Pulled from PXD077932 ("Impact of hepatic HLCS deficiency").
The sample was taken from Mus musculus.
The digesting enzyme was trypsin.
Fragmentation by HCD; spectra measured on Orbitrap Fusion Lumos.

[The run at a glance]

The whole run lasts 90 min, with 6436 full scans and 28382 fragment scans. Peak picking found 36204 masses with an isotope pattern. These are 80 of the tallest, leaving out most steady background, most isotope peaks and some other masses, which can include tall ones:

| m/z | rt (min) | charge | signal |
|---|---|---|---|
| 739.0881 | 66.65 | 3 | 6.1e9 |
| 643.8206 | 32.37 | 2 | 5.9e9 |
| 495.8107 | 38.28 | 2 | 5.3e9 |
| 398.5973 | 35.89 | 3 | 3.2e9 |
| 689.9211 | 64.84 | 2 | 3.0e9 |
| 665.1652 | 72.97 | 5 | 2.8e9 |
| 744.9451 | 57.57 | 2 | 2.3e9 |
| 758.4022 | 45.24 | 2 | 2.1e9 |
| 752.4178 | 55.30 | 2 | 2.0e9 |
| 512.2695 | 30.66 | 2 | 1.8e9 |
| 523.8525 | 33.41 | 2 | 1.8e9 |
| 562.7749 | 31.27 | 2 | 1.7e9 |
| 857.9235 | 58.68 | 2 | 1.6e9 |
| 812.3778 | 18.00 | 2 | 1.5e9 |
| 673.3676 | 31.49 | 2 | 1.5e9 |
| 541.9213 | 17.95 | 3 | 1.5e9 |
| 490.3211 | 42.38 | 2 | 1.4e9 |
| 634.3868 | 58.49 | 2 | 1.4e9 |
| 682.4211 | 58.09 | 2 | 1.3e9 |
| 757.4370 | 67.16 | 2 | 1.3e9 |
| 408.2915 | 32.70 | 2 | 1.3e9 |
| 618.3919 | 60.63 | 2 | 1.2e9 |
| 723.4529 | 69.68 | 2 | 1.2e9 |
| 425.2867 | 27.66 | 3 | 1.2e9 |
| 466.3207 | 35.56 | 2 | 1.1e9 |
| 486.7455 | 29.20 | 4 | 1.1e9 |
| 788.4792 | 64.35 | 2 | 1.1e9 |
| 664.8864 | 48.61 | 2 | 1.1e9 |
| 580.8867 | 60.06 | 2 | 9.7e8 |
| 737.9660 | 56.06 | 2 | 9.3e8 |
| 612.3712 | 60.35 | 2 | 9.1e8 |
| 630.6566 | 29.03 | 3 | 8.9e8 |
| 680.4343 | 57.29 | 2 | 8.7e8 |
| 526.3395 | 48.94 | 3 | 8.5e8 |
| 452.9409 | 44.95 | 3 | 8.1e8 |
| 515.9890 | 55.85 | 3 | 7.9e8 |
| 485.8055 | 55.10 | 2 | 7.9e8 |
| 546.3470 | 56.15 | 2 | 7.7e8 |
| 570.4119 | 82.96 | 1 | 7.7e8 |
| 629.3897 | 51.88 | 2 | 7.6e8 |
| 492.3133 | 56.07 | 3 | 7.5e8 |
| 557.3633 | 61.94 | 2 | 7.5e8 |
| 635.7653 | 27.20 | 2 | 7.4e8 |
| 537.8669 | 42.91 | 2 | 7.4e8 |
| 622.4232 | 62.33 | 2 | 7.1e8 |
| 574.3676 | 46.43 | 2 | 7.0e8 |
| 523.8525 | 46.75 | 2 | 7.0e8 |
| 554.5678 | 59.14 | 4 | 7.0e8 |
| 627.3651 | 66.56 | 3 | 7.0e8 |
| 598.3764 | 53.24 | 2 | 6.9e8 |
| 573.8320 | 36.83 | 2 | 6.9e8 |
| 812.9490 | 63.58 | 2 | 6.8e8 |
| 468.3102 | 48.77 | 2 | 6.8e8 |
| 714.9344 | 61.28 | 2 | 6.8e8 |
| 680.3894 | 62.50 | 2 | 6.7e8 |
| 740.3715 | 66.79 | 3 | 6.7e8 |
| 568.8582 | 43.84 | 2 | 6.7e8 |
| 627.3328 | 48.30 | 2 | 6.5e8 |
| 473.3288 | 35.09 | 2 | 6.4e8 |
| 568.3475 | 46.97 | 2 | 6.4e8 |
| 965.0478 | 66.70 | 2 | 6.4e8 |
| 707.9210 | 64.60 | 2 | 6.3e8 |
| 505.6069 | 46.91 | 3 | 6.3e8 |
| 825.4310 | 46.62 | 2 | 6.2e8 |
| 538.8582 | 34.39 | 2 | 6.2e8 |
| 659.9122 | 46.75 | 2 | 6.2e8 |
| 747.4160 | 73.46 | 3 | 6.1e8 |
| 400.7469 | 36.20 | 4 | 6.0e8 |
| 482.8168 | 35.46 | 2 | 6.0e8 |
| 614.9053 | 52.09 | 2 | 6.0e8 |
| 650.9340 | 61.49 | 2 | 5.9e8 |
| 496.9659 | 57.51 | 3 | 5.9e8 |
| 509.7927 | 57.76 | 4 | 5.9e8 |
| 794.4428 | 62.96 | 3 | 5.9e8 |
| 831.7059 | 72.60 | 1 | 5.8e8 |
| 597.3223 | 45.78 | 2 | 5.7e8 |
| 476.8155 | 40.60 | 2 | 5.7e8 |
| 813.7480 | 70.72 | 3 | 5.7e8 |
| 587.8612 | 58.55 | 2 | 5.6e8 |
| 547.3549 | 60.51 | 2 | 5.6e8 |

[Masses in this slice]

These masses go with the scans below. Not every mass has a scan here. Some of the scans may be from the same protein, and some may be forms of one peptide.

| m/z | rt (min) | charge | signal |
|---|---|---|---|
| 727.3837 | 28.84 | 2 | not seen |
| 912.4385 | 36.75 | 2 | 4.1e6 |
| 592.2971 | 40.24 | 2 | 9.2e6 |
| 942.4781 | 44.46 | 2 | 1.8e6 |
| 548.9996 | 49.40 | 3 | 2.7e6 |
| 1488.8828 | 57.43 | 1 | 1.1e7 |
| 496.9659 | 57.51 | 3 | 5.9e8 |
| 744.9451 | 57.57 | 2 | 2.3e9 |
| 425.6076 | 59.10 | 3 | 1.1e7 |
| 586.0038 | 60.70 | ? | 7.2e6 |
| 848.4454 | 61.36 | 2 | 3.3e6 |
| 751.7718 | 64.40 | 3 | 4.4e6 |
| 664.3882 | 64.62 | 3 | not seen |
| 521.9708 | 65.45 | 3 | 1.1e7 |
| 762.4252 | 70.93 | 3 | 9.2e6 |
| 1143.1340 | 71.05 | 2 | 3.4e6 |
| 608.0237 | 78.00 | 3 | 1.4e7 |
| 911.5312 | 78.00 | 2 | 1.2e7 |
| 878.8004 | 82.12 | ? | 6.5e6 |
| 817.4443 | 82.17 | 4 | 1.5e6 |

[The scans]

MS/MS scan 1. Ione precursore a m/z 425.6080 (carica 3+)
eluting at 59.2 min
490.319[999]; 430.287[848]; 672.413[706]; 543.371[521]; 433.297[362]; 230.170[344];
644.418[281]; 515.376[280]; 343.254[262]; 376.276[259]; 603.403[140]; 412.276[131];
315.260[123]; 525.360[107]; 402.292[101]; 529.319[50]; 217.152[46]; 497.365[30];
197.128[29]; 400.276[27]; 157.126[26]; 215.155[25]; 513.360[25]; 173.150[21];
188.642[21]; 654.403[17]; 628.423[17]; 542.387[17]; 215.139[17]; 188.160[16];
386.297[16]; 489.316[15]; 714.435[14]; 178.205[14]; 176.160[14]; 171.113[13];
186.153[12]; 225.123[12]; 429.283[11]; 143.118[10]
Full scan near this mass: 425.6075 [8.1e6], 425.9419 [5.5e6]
Peak annotations: y3 = 490.319; b2 = 430.287; b4 = 672.413; b3 = 543.371; y2 = 433.297; tag ion = 230.170; a4 = 644.418; a3 = 515.376; b1 = 343.254; y1 = 376.276; y4 = 603.403; b2-H2O = 412.276; a1 = 315.260; b3-H2O = 525.360; a2 = 402.292; y2^2 = 217.152; y1^2 = 188.642; b4-H2O = 654.403; y5-H2O = 714.435; LG internal = 171.113; LG-CO internal = 143.118
Best candidate: (+229.16)-LSLELGGK(+229.16)
Estimated confidence: secure, 98%
Protein: 2-aminomuconic semialdehyde dehydrogenase (Aldh8a1, Q8BH00)

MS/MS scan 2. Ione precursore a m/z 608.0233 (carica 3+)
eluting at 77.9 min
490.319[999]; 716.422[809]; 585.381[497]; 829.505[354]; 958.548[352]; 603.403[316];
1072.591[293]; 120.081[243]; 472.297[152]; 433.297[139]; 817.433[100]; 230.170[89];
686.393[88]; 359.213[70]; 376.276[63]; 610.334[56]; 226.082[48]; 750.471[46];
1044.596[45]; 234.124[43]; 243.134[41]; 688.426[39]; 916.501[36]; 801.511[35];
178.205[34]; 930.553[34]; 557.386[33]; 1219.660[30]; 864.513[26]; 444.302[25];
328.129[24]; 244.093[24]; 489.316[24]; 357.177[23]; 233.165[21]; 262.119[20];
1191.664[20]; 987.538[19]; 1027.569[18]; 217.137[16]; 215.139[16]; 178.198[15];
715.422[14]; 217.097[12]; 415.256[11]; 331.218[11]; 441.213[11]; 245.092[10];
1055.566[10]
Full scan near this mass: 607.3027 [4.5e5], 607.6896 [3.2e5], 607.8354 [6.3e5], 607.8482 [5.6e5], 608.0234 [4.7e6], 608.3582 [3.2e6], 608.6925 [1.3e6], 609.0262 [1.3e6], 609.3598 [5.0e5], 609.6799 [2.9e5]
Peak annotations: y3 = 490.319; b4 = 716.422; b3 = 585.381; b5 = 829.505; b6 = 958.548; y4 = 603.403; b7 = 1072.591; immonium F = 120.081; b2 = 472.297; y2 = 433.297; tag ion = 230.170; b1 = 359.213; y1 = 376.276; y9-H2O^2 = 610.334; EN-H2O internal = 226.082; y5 = 750.471; a7 = 1044.596; NF-CO internal = 234.124; LE internal = 243.134; a4 = 688.426; a5 = 801.511; a6 = 930.553; a3 = 557.386; b8 = 1219.660; y6 = 864.513; a2 = 444.302; EN internal = 244.093; LEN internal = 357.177; NF internal = 262.119; a8 = 1191.664; LE-CO internal = 215.139; a1 = 331.218; b7-NH3 = 1055.566
Best candidate: (+229.16)-ELLMLENFIGGK(+229.16)
Estimated confidence: secure, 99%
Protein: 2-aminomuconic semialdehyde dehydrogenase (Aldh8a1, Q8BH00)

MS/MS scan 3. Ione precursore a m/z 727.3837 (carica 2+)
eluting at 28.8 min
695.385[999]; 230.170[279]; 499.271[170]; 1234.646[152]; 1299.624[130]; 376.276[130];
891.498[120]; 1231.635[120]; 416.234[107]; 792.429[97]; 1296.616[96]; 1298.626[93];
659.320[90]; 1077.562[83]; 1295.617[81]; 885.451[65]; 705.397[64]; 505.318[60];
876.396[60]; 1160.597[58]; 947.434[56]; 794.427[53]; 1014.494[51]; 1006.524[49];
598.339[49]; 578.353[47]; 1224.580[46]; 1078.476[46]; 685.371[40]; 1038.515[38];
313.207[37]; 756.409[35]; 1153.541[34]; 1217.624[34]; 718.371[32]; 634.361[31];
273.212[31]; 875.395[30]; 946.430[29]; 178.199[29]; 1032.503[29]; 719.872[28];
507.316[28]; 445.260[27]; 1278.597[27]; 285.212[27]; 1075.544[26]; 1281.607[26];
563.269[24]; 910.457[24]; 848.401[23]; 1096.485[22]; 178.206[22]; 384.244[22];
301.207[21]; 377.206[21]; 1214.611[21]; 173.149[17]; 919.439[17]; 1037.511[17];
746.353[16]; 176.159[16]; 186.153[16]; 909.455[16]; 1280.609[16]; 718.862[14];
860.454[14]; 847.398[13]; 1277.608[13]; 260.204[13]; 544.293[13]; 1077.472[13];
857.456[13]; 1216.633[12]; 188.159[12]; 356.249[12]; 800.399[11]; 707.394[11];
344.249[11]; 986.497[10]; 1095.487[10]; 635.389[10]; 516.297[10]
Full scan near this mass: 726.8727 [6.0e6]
Peak annotations: prec-CH4SO^2 = 695.385; tag ion = 230.170; b3-CH4SO = 499.271; y1 = 376.276; y6 = 891.498; y5 = 792.429; y8 = 1077.562; b7-CH4SO = 885.451; y4 = 705.397; y2 = 505.318; b8-CH4SO = 1014.494; y7 = 1006.524; b4-CH4SO = 598.339; b5-CH4SO = 685.371; b6-CH4SO = 756.409; y3 = 634.361; b3 = 563.269; b2-CH4SO = 384.244; b1 = 377.206
Best candidate: (+229.16)-M(+15.99)ADVSAEEK(+229.16)
Estimated confidence: secure, 99%
Protein: Ubiquitin-associated domain-containing protein 1 (Ubac1, Q8VDI7)
Probable second peptide in the scan: (+229.16)-ADQDSEAMK(+229.16) [z=2] - b2 = 416.234; y2 = 507.316; b3 = 544.293; y3 = 578.353; b4 = 659.320; y4 = 707.394; b5 = 746.353; y5 = 794.427; b6 = 875.395; y6 = 909.455; b7 = 946.430; y7 = 1037.511; b8 = 1077.472

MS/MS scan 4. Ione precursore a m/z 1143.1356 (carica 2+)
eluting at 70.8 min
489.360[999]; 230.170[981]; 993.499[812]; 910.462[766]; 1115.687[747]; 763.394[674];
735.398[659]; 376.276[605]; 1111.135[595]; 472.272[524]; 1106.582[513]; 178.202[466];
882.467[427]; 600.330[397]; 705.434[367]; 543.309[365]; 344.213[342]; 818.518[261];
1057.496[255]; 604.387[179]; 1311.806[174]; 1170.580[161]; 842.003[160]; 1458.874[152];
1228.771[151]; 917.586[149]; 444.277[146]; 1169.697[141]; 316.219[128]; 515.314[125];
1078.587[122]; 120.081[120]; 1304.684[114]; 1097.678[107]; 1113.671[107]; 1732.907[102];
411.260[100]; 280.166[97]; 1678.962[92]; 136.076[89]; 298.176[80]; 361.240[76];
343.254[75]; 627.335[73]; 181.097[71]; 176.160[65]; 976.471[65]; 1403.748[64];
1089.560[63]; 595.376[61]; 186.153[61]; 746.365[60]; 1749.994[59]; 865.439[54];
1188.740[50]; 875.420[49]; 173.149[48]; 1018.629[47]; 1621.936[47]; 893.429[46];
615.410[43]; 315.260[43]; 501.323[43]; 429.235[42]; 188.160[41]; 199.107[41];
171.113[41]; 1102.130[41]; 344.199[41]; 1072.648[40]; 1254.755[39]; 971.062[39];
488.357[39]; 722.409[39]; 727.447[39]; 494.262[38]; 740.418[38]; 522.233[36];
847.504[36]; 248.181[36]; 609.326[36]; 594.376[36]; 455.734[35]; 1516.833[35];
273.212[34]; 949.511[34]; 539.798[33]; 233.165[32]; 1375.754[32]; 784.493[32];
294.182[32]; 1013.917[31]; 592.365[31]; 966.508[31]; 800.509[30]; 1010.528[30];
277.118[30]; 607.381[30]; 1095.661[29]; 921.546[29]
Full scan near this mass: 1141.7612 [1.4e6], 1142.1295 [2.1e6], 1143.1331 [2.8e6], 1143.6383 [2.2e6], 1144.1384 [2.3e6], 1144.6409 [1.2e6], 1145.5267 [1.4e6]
Peak annotations: y2 = 489.360; tag ion = 230.170; b7-CH4SO = 993.499; b6 = 910.462; y8 = 1115.687; b5 = 763.394; a5 = 735.398; y1 = 376.276; prec-CH4SO^2 = 1111.135; b2 = 472.272; b8-CH4SO = 1106.582; a6 = 882.467; b4 = 600.330; y4 = 705.434; b3 = 543.309; b1 = 344.213; y5 = 818.518; b7 = 1057.496; y3 = 604.387; y10-CH4SO = 1311.806; b8 = 1170.580; y11-CH4SO = 1458.874; y9 = 1228.771; y6 = 917.586; a2 = 444.277; a1 = 316.219; a3 = 515.314; immonium F = 120.081; b10-CH4SO = 1304.684; y8-H2O = 1097.678; b14-CH4SO = 1732.907; LPTV internal = 411.260; PTV-H2O internal = 280.166; y13-CH4SO = 1678.962; immonium Y = 136.076; PTV internal = 298.176; PTVITD internal = 627.335; PT-H2O internal = 181.097; b11-CH4SO = 1403.748; b5-NH3 = 746.365; y14-CH4SO = 1749.994; y7 = 1018.629; y12-CH4SO = 1621.936; b6-NH3 = 893.429; VITD internal = 429.235; PT internal = 199.107; PT-CO internal = 171.113; b12-CH4SO = 1516.833; y5-H2O = 800.509
Best candidate: (+229.16)-NQAGYFM(+15.99)LPTVITDIK(+229.16)
Estimated confidence: secure, 99%
Protein: 2-aminomuconic semialdehyde dehydrogenase (Aldh8a1, Q8BH00)

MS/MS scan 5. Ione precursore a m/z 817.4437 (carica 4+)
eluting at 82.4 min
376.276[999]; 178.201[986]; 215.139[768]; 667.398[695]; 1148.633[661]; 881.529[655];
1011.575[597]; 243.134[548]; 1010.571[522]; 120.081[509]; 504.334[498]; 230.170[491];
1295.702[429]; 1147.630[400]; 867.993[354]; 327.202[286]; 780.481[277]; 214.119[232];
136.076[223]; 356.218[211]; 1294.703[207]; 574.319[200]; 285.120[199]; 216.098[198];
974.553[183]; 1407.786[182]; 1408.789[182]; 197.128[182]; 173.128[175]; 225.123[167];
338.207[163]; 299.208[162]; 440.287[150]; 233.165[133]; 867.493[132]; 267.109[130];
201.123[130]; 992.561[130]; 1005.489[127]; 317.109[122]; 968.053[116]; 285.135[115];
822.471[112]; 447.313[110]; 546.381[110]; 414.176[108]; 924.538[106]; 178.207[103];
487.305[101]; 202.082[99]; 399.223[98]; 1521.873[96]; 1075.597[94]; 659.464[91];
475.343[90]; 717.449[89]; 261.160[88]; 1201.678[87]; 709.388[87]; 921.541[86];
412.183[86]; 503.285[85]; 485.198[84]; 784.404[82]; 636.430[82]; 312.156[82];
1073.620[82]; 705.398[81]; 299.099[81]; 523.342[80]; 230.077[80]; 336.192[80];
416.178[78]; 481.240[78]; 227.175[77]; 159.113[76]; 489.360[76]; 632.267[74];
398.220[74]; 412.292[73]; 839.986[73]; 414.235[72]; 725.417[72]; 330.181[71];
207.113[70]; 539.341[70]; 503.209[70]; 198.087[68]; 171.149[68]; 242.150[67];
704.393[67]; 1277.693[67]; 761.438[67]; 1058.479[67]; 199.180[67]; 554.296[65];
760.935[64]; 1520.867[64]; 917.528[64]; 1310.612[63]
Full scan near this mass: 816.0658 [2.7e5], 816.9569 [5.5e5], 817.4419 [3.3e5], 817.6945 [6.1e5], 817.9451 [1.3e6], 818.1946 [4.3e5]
Peak annotations: y1 = 376.276; a2 = 215.139; y3 = 667.398; y5 = 881.529; y6+i = 1011.575; b2 = 243.134; y6 = 1010.571; immonium F = 120.081; y2 = 504.334; tag ion = 230.170; y7 = 1147.630; IGGV internal = 327.202; y4 = 780.481; GGV internal = 214.119; immonium Y = 136.076; b3 = 356.218; y8 = 1294.703; y7^2 = 574.319; SQ internal = 216.098; y9 = 1407.786; y9+i = 1408.789; SI-CO internal = 173.128; b2-H2O = 225.123; b3-H2O = 338.207; LF-CO internal = 233.165; y13^2 = 867.493; HE internal = 267.109; SI internal = 201.123; y6-H2O = 992.561; b9 = 1005.489; DNS internal = 317.109; FH internal = 285.135; FHE internal = 414.176; y2-NH3 = 487.305; NS internal = 202.082; y10+i = 1521.873; LF internal = 261.160; b4 = 503.285; DNS-H2O internal = 299.099; DN internal = 230.077; SVDN internal = 416.178; HETL internal = 481.240; LL internal = 227.175; LFH internal = 398.220; SQ-H2O internal = 198.087; y9^2 = 704.393; y10^2+i = 761.438; LL-CO internal = 199.180; y10^2 = 760.935; y10 = 1520.867
Best candidate: ELLFSVDNSISQSIGGVILFHETLYQK(+229.16)
Estimated confidence: secure, 99%
Protein: Fructose-bisphosphate aldolase B (Aldob, Q91Y97)

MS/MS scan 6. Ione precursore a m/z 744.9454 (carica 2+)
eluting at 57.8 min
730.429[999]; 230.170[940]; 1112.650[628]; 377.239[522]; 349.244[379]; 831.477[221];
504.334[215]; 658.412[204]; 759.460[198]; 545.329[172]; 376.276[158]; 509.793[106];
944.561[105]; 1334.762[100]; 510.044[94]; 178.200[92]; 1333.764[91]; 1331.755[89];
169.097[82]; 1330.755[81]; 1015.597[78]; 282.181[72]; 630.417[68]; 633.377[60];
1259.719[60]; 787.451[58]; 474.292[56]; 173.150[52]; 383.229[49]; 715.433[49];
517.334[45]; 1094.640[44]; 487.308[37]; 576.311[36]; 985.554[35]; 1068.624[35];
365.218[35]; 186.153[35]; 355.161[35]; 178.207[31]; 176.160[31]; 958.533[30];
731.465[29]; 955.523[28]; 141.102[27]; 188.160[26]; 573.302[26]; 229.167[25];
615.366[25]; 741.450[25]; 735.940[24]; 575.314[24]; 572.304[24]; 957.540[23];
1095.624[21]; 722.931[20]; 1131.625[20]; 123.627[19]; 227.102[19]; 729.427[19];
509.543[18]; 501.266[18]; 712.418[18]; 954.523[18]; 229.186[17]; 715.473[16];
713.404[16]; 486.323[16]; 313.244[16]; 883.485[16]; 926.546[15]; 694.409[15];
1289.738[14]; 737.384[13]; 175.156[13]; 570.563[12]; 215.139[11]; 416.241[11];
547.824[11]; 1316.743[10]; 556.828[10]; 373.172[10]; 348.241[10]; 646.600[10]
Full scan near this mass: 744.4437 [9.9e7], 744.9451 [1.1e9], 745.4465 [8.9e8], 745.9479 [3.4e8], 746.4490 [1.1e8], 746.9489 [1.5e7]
Peak annotations: y4 = 730.429; tag ion = 230.170; y8 = 1112.650; b1 = 377.239; a1 = 349.244; y5 = 831.477; y2 = 504.334; b4 = 658.412; b5 = 759.460; b3 = 545.329; y1 = 376.276; y6 = 944.561; PA internal = 169.097; y7 = 1015.597; PAL internal = 282.181; a4 = 630.417; y3 = 633.377; b2 = 474.292; PALT internal = 383.229; a3 = 517.334; y8-H2O = 1094.640; y2-NH3 = 487.308; b7 = 985.554; PEQ internal = 355.161; a5 = 731.465; PA-CO internal = 141.102; y3-H2O = 615.366; b5-H2O = 741.450; prec-H2O^2 = 735.940; PE internal = 227.102; y4-H2O = 712.418; y4-NH3 = 713.404; y2-H2O = 486.323; y6-H2O = 926.546; LT internal = 215.139; y5^2 = 416.241; y8-H2O^2 = 547.824; y8^2 = 556.828
Best candidate: (+229.16)-FPALTPEQK(+229.16)
Estimated confidence: secure, 99%
Protein: Fructose-bisphosphate aldolase B (Aldob, Q91Y97)

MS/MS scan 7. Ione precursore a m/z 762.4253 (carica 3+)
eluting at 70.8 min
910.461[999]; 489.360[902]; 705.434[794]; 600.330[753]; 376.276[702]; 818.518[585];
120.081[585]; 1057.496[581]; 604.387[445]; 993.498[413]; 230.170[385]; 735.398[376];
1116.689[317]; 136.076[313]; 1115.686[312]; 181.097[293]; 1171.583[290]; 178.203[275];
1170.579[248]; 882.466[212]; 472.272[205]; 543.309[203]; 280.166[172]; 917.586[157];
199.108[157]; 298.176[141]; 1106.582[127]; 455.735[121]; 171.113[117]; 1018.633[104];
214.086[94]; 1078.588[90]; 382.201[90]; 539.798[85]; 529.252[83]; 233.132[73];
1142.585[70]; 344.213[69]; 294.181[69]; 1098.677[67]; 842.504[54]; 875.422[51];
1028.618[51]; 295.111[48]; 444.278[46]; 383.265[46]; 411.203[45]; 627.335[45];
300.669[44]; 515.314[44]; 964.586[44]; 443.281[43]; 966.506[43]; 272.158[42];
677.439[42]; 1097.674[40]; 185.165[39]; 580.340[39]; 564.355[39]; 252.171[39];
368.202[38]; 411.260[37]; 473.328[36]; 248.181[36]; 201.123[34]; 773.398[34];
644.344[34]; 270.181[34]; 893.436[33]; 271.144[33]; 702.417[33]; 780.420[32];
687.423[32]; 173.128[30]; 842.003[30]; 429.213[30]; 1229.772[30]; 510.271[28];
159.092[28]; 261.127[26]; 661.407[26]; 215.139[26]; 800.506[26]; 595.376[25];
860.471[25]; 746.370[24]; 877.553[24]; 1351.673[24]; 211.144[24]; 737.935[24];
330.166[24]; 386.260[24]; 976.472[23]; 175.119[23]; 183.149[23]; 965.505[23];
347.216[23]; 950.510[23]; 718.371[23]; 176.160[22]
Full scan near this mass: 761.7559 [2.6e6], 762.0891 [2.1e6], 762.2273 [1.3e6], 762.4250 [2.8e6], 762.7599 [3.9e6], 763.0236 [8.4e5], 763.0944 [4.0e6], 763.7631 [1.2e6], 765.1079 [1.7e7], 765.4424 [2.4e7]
The same neutral mass as scan 4, in a different charge state and at about the same time. Recurring here: scan 4's y1, y2, y3, y4, y5, y6, y7 and y8.
Peak annotations: b6 = 910.461; y2 = 489.360; y4 = 705.434; b4 = 600.330; y1 = 376.276; y5 = 818.518; immonium F = 120.081; b7 = 1057.496; y3 = 604.387; b7-CH4SO = 993.498; tag ion = 230.170; y8+i = 1116.689; immonium Y = 136.076; y8 = 1115.686; PT-H2O internal = 181.097; b8+i = 1171.583; b8 = 1170.579; a6 = 882.466; b2 = 472.272; b3 = 543.309; PTV-H2O internal = 280.166; y6 = 917.586; PT internal = 199.108; PTV internal = 298.176; b8-CH4SO = 1106.582; PT-CO internal = 171.113; y7 = 1018.633; M(+15.99)L-CO internal = 233.132; a8 = 1142.585; b1 = 344.213; y3-NH3^2 = 294.181; FM(+15.99) internal = 295.111; a2 = 444.278; PTVITD internal = 627.335; a3 = 515.314; y8-H2O = 1097.674; LPTV internal = 411.260; TV internal = 201.123; b6-NH3 = 893.436; y4-H2O = 687.423; TV-CO internal = 173.128; M(+15.99)L internal = 261.127; IT internal = 215.139; y5-H2O = 800.506; b5-NH3 = 746.370; LP internal = 211.144; ITD internal = 330.166; LP-CO internal = 183.149
Best candidate: (+229.16)-NQAGYFM(+15.99)LPTVITDIK(+229.16)
Estimated confidence: secure, 99%
Protein: 2-aminomuconic semialdehyde dehydrogenase (Aldh8a1, Q8BH00)

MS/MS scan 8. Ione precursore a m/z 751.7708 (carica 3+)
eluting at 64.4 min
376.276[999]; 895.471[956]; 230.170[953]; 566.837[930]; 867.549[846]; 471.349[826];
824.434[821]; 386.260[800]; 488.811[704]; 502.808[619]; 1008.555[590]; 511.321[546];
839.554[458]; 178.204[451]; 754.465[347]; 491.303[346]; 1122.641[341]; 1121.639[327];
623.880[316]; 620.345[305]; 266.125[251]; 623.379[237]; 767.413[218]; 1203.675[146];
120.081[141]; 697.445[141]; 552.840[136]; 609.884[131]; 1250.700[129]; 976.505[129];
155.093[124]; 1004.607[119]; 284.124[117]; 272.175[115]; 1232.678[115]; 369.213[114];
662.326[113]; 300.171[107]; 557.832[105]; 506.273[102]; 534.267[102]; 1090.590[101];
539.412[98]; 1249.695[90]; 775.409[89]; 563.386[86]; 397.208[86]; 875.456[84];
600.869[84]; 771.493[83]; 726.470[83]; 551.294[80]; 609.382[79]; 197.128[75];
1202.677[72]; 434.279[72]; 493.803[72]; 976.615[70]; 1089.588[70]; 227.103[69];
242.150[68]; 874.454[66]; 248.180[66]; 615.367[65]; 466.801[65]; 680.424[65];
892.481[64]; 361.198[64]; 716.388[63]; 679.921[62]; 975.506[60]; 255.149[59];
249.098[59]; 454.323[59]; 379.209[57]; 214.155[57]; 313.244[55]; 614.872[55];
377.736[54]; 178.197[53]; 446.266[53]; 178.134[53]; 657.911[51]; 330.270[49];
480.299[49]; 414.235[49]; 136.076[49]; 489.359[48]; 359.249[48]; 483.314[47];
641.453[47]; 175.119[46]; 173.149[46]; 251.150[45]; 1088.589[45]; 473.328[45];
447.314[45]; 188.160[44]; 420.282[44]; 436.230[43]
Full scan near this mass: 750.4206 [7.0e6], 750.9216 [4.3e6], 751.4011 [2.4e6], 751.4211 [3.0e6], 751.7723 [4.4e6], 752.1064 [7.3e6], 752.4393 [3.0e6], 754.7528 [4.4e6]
Peak annotations: y1 = 376.276; y6 = 895.471; tag ion = 230.170; b8^2 = 566.837; b6 = 867.549; b2 = 471.349; y5 = 824.434; b7^2 = 502.808; y7 = 1008.555; a6 = 839.554; b5 = 754.465; y2 = 491.303; y8+i = 1122.641; y8 = 1121.639; b9^2+i = 623.880; y3 = 620.345; HQ internal = 266.125; b9^2 = 623.379; y4 = 767.413; immonium F = 120.081; b4 = 697.445; y9+i = 1250.700; b7 = 1004.607; PEG internal = 284.124; y9-NH3 = 1232.678; PEGLHQ internal = 662.326; b8-H2O^2 = 557.832; PEGLH internal = 534.267; y9 = 1249.695; PEGL internal = 397.208; a5 = 726.470; b6^2 = 434.279; b7-H2O^2 = 493.803; a7 = 976.615; PE internal = 227.103; QL internal = 242.150; b4-NH3 = 680.424; b10^2 = 679.921; b2-NH3 = 454.323; LHQ internal = 379.209; QL-CO internal = 214.155; b9-NH3^2 = 614.872; b5^2 = 377.736; y1-NH3 = 359.249; LH internal = 251.150; GLHQ internal = 436.230
Best candidate: LK(+229.16)PEGLHQLLAGFEDK(+229.16)
Estimated confidence: secure, 98%
Protein: Inosine triphosphate pyrophosphatase (Itpa, Q9D892)

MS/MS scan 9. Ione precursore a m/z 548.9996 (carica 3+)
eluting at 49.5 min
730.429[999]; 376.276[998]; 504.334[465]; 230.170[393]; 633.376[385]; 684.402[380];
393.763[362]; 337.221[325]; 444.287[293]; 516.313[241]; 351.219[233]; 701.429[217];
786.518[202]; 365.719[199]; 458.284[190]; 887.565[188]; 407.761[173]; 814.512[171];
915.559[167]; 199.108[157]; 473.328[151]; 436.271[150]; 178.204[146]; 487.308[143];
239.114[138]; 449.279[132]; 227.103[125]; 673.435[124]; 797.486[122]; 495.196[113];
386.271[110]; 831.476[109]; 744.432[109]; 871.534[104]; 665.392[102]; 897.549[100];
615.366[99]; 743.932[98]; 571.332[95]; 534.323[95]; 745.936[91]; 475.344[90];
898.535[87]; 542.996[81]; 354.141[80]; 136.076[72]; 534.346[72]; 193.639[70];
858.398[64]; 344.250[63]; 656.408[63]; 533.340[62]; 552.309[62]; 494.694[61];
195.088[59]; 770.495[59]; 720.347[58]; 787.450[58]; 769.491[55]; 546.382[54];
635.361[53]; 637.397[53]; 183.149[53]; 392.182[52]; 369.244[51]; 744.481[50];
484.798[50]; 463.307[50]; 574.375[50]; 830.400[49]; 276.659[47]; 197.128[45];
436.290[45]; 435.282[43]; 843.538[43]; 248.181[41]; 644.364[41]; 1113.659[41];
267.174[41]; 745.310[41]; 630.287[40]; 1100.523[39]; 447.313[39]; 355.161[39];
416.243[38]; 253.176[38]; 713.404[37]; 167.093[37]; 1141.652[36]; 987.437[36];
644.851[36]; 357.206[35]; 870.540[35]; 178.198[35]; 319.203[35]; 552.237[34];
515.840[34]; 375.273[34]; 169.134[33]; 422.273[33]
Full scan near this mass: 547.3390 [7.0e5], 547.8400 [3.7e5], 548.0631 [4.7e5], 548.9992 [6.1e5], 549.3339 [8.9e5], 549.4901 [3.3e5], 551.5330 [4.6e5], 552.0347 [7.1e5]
Against scan 6, the neutral mass is about 156.10 Da heavier. Shared peaks include that scan's y1, y2, y3, y4, y5 and y5^2. Moved by the same mass: that scan's b1 to 533.340 (b2 here), b3 to 701.429 (b4 here), b4 to 814.512 (b5 here), b5 to 915.559 (b6 here), b7 to 1141.652 (b8 here).
Peak annotations: y4 = 730.429; y1 = 376.276; y2 = 504.334; tag ion = 230.170; y3 = 633.376; b4-NH3 = 684.402; b2-NH3 = 516.313; b4^2 = 351.219; b4 = 701.429; a5 = 786.518; y4^2 = 365.719; b6^2 = 458.284; a6 = 887.565; b5^2 = 407.761; b5 = 814.512; b6 = 915.559; TP internal = 199.108; y2-NH3 = 487.308; b6-H2O^2 = 449.279; PE internal = 227.103; a4 = 673.435; b5-NH3 = 797.486; b1 = 386.271; y5 = 831.476; b6-H2O = 897.549; y3-H2O = 615.366; b8^2 = 571.332; b6-NH3 = 898.535; prec-H2O^3 = 542.996; b1^2 = 193.639; b2 = 533.340; b9^2 = 635.361; a8 = 1113.659; b2^2 = 267.174; PEQ internal = 355.161; y5^2 = 416.243; y4-NH3 = 713.404; b8 = 1141.652; y4-NH3^2 = 357.206
Best candidate: (+229.16)-RFPALTPEQK(+229.16)
Estimated confidence: secure, 99%
Protein: Fructose-bisphosphate aldolase B (Aldob, Q91Y97)

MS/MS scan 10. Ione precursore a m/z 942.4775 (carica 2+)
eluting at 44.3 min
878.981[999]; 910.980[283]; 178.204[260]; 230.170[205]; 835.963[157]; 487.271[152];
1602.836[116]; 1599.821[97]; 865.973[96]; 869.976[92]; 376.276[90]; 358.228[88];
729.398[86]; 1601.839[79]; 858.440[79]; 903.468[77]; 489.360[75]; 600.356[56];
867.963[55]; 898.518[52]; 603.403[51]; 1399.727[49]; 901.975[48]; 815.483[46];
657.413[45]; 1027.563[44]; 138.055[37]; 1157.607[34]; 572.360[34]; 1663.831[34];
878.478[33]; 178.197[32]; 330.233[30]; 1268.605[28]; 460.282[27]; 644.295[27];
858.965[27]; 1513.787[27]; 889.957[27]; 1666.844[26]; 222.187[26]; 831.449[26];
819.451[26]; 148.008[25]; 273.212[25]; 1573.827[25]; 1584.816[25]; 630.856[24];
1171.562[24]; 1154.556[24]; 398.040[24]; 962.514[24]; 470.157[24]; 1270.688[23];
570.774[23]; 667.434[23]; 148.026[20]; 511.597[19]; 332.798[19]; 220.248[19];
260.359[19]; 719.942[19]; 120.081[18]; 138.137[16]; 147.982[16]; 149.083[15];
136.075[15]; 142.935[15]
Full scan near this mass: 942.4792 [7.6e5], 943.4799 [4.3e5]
Peak annotations: tag ion = 230.170; b2 = 487.271; y1 = 376.276; b1 = 358.228; b4 = 729.398; b5 = 858.440; y2 = 489.360; b3 = 600.356; y3 = 603.403; y5-CH4SO = 815.483; a3 = 572.360; a1 = 330.233; y6-CH4SO = 962.514
Best candidate: (+229.16)-QELEEM(+15.99)M(+15.99)ENLK(+229.16)
Estimated confidence: secure, 99%
Protein: UDP-glucuronosyltransferase (Ugt1a5, B2RT14)

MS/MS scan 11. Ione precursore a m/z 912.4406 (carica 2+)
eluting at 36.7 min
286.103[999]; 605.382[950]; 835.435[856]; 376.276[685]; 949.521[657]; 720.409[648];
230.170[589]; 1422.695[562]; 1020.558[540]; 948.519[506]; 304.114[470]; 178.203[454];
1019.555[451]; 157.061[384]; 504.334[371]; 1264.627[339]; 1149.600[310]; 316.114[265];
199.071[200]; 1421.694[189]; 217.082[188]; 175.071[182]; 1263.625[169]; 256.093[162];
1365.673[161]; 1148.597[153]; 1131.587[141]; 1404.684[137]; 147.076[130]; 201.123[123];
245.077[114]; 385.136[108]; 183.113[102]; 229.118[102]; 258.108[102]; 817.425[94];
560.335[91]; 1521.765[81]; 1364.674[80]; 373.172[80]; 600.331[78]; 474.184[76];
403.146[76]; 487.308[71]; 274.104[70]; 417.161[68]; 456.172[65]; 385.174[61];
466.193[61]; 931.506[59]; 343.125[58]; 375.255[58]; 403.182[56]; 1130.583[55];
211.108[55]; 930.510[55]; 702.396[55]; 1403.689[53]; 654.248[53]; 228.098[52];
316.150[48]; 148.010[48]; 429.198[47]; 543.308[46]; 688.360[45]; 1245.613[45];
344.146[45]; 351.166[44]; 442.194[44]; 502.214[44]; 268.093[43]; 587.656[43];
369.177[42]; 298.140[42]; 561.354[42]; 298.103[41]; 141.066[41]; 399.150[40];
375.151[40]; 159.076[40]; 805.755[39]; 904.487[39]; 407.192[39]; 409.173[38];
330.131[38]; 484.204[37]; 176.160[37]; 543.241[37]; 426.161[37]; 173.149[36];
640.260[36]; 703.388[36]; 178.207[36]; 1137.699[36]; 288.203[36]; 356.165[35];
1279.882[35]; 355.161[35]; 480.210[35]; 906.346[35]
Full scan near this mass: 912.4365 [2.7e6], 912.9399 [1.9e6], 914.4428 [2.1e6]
Peak annotations: b3-H2O = 286.103; y3 = 605.382; y5 = 835.435; y1 = 376.276; y4 = 720.409; tag ion = 230.170; y7+i = 1020.558; y6 = 948.519; b3 = 304.114; y7 = 1019.555; b2-H2O = 157.061; y2 = 504.334; DEA internal = 316.114; SE-H2O internal = 199.071; y11 = 1421.694; SE internal = 217.082; b2 = 175.071; y9 = 1263.625; GTD-H2O internal = 256.093; y8 = 1148.597; a2 = 147.076; EV-CO internal = 201.123; DE internal = 245.077; EV internal = 229.118; y5-H2O = 817.425; y10 = 1364.674; SEVG internal = 373.172; GTDE internal = 403.146; y2-NH3 = 487.308; GTD internal = 274.104; TDEA internal = 417.161; b4-H2O = 385.174; y6-H2O+i = 931.506; b4 = 403.182; y8-H2O = 1130.583; EV-H2O internal = 211.108; y6-H2O = 930.510; y4-H2O = 702.396; y11-H2O = 1403.689; SEV internal = 316.150; DEAL internal = 429.198; y9-H2O = 1245.613; LDD internal = 344.146; b5-H2O = 442.194; SEV-H2O internal = 298.140; DEA-H2O internal = 298.103; GT-H2O internal = 141.066; GT internal = 159.076; b6-H2O = 543.241; y4-NH3 = 703.388
Best candidate: SSEVGTDEALDDTQK(+229.16)
Estimated confidence: secure, 99%
Protein: STE20-like serine/threonine-protein kinase (Slk, O54988)

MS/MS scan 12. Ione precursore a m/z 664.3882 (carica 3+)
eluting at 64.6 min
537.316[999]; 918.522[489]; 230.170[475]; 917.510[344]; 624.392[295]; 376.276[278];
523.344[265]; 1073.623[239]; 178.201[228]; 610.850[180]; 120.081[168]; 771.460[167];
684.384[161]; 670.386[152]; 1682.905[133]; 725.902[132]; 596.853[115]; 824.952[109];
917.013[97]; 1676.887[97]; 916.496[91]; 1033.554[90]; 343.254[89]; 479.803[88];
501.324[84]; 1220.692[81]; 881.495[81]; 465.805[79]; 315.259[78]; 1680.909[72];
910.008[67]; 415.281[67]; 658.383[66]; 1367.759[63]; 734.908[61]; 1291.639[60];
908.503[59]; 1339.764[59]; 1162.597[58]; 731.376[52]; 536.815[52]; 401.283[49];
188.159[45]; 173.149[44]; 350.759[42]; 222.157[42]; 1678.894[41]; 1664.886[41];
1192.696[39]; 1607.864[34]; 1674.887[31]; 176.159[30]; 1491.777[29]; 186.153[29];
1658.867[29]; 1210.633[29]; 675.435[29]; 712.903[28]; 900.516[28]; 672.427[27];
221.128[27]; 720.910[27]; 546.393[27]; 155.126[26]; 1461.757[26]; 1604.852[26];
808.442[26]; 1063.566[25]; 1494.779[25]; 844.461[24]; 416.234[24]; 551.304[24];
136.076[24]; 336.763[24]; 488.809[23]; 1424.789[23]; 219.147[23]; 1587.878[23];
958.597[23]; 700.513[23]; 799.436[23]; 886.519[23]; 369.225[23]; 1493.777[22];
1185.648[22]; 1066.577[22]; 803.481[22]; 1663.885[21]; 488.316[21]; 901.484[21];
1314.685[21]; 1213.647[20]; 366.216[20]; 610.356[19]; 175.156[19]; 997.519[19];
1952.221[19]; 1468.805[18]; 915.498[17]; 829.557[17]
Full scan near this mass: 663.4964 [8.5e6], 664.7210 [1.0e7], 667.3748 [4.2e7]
Peak annotations: b5^2 = 537.316; y5 = 918.522; tag ion = 230.170; y3 = 624.392; y1 = 376.276; y2 = 523.344; b5 = 1073.623; b6^2 = 610.850; immonium F = 120.081; y4 = 771.460; b7^2 = 684.384; b8-H2O^2 = 725.902; y9^2 = 824.952; y6 = 1033.554; b1 = 343.254; b4^2 = 479.803; b6 = 1220.692; a1 = 315.259; b3^2 = 415.281; prec-H2O^3 = 658.383; b7 = 1367.759; b8^2 = 734.908; y8 = 1291.639; a7 = 1339.764; y7 = 1162.597; K(+229.16)EED internal = 731.376; b2^2 = 350.759; a6 = 1192.696; y5-H2O = 900.516; b9^2 = 808.442; b4 = 958.597; b2 = 700.513; b9-H2O^2 = 799.436; b8 = 1468.805; b3 = 829.557
Best candidate: (+229.16)-IK(+229.16)EEDFFTFK(+229.16)
Estimated confidence: secure, 99%
Protein: UDP-glucuronosyltransferase (Ugt1a5, B2RT14)

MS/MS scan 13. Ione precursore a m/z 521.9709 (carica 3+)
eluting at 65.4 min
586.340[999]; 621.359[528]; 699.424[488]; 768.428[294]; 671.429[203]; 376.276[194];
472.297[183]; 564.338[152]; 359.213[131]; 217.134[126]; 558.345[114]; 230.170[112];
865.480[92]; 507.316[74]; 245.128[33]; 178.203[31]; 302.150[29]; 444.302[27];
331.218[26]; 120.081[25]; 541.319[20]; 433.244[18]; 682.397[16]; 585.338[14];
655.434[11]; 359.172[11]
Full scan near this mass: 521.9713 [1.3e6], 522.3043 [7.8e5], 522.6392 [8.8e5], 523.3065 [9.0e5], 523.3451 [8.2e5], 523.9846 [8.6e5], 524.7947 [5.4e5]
Peak annotations: b3 = 586.340; y4 = 621.359; b4 = 699.424; y5 = 768.428; a4 = 671.429; y1 = 376.276; b2 = 472.297; y3 = 564.338; b1 = 359.213; PF-CO internal = 217.134; a3 = 558.345; tag ion = 230.170; y6 = 865.480; y2 = 507.316; PF internal = 245.128; PFG internal = 302.150; a2 = 444.302; a1 = 331.218; immonium F = 120.081; y6^2 = 433.244; b4-NH3 = 682.397; PFGG internal = 359.172
Best candidate: (+229.16)-ELNLPFGGMK(+229.16)
Estimated confidence: secure, 99%
Protein: 2-aminomuconic semialdehyde dehydrogenase (Aldh8a1, Q8BH00)

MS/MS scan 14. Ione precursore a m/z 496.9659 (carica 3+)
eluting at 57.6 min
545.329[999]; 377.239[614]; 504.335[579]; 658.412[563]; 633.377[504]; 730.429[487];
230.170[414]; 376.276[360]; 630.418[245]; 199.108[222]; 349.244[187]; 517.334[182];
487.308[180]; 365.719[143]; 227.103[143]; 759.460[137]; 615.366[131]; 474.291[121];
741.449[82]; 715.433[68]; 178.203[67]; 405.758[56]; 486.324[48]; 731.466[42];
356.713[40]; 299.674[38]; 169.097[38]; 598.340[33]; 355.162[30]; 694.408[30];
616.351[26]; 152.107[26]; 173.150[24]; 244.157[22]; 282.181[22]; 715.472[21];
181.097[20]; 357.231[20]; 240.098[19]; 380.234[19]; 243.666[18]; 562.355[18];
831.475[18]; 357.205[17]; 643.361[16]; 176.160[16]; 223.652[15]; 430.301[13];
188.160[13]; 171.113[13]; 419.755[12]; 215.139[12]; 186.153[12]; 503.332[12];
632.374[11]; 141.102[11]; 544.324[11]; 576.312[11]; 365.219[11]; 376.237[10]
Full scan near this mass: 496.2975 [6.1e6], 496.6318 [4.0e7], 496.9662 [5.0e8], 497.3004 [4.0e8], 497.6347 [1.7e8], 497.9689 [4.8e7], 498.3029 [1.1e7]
The same neutral mass as scan 6, at another charge and at about the same time. The peaks in common include scan 6's b3, b4, b5, y1, y2, y3, y4 and y5.
Peak annotations: b3 = 545.329; b1 = 377.239; y2 = 504.335; b4 = 658.412; y3 = 633.377; y4 = 730.429; tag ion = 230.170; y1 = 376.276; a4 = 630.418; TP internal = 199.108; a1 = 349.244; a3 = 517.334; y2-NH3 = 487.308; y4^2 = 365.719; PE internal = 227.103; b5 = 759.460; y3-H2O = 615.366; b2 = 474.291; b5-H2O = 741.449; y2-H2O = 486.324; a5 = 731.466; y4-H2O^2 = 356.713; PA internal = 169.097; PEQ internal = 355.162; y3-NH3 = 616.351; y2-NH3^2 = 244.157; PAL internal = 282.181; TP-H2O internal = 181.097; y5 = 831.475; y4-NH3^2 = 357.205; TP-CO internal = 171.113; LT internal = 215.139; PA-CO internal = 141.102
Best candidate: (+229.16)-FPALTPEQK(+229.16)
Estimated confidence: secure, 99%
Protein: Fructose-bisphosphate aldolase B (Aldob, Q91Y97)

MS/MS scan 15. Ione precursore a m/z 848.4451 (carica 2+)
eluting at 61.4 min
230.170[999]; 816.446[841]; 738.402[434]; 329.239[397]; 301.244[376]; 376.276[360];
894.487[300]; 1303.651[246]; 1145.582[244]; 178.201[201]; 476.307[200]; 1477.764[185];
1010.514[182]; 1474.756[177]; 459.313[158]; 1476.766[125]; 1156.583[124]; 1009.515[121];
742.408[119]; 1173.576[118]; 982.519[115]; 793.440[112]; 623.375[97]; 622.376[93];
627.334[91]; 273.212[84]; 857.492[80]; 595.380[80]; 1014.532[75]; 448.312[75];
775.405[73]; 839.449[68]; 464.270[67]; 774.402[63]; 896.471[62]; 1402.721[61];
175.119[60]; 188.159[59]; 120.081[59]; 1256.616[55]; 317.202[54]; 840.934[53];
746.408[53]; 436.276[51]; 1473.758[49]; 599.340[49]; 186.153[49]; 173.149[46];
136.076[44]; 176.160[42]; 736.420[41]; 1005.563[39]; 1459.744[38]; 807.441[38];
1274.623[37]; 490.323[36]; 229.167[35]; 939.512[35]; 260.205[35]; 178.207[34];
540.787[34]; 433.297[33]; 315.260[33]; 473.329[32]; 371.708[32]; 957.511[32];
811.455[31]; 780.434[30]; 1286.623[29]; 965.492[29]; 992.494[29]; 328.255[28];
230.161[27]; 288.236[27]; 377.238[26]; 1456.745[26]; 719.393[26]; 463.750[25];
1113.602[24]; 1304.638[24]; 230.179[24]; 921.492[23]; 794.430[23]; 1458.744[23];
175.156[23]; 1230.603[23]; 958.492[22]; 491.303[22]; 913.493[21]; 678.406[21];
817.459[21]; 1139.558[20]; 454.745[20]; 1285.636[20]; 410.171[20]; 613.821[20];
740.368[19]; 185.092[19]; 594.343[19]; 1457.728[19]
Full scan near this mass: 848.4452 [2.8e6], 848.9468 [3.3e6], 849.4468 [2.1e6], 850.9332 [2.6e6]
Peak annotations: tag ion = 230.170; prec-CH4SO^2 = 816.446; b4 = 738.402; b1 = 329.239; a1 = 301.244; y1 = 376.276; y6-CH4SO = 894.487; y9-CH4SO = 1303.651; a8 = 1145.582; b2 = 476.307; b7 = 1010.514; y2-CH4SO = 459.313; y8-CH4SO = 1156.583; y7-CH4SO = 1009.515; b8 = 1173.576; a7 = 982.519; y5-CH4SO = 793.440; b3 = 623.375; y3-CH4SO = 622.376; a3 = 595.380; a2 = 448.312; b5 = 839.449; b6 = 896.471; immonium F = 120.081; b9-CH4SO = 1256.616; immonium Y = 136.076; y4-CH4SO = 736.420; a5 = 811.455; y6 = 958.492; FFD internal = 410.171
Best candidate: (+229.16)-VFFDTGNYM(+15.99)K(+229.16)
Estimated confidence: secure, 99%
Protein: UDP-glucuronosyltransferase (Ugt1a5, B2RT14)

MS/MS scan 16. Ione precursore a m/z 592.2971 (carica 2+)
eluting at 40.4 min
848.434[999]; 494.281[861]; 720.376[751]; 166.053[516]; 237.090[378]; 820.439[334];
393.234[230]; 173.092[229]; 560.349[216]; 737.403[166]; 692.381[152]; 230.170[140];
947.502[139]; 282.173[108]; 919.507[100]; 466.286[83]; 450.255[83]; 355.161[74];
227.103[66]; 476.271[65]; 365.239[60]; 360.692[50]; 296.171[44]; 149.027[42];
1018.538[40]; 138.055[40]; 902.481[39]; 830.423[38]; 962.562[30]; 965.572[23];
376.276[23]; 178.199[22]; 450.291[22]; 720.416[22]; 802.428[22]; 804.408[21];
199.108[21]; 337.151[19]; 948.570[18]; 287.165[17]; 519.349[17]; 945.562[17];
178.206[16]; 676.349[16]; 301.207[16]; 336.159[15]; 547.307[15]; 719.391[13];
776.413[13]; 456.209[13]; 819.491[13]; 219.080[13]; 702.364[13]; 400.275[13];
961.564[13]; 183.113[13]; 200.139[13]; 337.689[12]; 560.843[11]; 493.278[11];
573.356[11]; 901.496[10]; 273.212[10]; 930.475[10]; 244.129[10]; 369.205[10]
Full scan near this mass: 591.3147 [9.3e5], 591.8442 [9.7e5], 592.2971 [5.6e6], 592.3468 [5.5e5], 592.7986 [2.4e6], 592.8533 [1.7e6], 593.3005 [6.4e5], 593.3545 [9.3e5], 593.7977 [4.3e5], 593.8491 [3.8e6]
Peak annotations: b5 = 848.434; b2 = 494.281; b4 = 720.376; y1 = 166.053; y2 = 237.090; a5 = 820.439; b1 = 393.234; y2-CH4SO = 173.092; a4 = 692.381; tag ion = 230.170; b6 = 947.502; a6 = 919.507; a2 = 466.286; PEQ internal = 355.161; PE internal = 227.103; b2-H2O = 476.271; a1 = 365.239; b7 = 1018.538; b5-H2O = 830.423; TP internal = 199.108; PEQ-H2O internal = 337.151; y3 = 336.159; TPEQ internal = 456.209; y2-H2O = 219.080; b4-H2O = 702.364; b6-NH3 = 930.475
Best candidate: (+229.16)-YTPEQVAM(+15.99)
Estimated confidence: secure, 99%
Protein: Fructose-bisphosphate aldolase B (Aldob, Q91Y97)

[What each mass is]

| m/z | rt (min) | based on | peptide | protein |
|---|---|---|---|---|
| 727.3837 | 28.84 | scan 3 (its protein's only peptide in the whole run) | (+229.16)-M(+15.99)ADVSAEEK(+229.16) | Ubac1 (rests on one peptide) |
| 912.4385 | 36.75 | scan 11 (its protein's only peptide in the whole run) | SSEVGTDEALDDTQK(+229.16) | Slk (rests on one peptide) |
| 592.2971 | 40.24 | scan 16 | (+229.16)-YTPEQVAM(+15.99) | Aldob |
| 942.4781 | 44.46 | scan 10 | (+229.16)-QELEEM(+15.99)M(+15.99)ENLK(+229.16) | Ugt1a5 |
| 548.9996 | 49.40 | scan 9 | (+229.16)-RFPALTPEQK(+229.16) | Aldob |
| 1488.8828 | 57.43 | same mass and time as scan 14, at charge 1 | (+229.16)-FPALTPEQK(+229.16) | Aldob |
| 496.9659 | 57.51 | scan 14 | (+229.16)-FPALTPEQK(+229.16) | Aldob |
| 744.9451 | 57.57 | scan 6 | (+229.16)-FPALTPEQK(+229.16) | Aldob |
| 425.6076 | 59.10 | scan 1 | (+229.16)-LSLELGGK(+229.16) | Aldh8a1 |
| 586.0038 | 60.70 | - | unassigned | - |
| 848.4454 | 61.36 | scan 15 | (+229.16)-VFFDTGNYM(+15.99)K(+229.16) | Ugt1a5 |
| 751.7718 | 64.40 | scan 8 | LK(+229.16)PEGLHQLLAGFEDK(+229.16) | Itpa |
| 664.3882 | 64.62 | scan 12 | (+229.16)-IK(+229.16)EEDFFTFK(+229.16) | Ugt1a5 |
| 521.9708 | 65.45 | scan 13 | (+229.16)-ELNLPFGGMK(+229.16) | Aldh8a1 |
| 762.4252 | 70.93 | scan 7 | (+229.16)-NQAGYFM(+15.99)LPTVITDIK(+229.16) | Aldh8a1 |
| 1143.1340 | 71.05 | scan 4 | (+229.16)-NQAGYFM(+15.99)LPTVITDIK(+229.16) | Aldh8a1 |
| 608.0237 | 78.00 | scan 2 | (+229.16)-ELLMLENFIGGK(+229.16) | Aldh8a1 |
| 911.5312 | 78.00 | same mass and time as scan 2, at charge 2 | (+229.16)-ELLMLENFIGGK(+229.16) | Aldh8a1 |
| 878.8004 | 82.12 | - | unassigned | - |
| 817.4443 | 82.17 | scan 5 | ELLFSVDNSISQSIGGVILFHETLYQK(+229.16) | Aldob |

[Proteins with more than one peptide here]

- Scans 1, 2, 4, 7 and 13: 4 peptides of 2-aminomuconic semialdehyde dehydrogenase (Aldh8a1, Q8BH00). These scans cover residues 6-17, 250-257, 367-382 and 452-461 of its 487 residues.
- Scans 5, 6, 9, 14 and 16: 4 peptides of Fructose-bisphosphate aldolase B (Aldob, Q91Y97). These scans cover residues 4-13, 61-87 and 244-251 of its 364 residues.
- Scans 10, 12 and 15: 3 peptides of UDP-glucuronosyltransferase (Ugt1a5, B2RT14). These scans cover residues 65-74 and 83-103 of its 529 residues.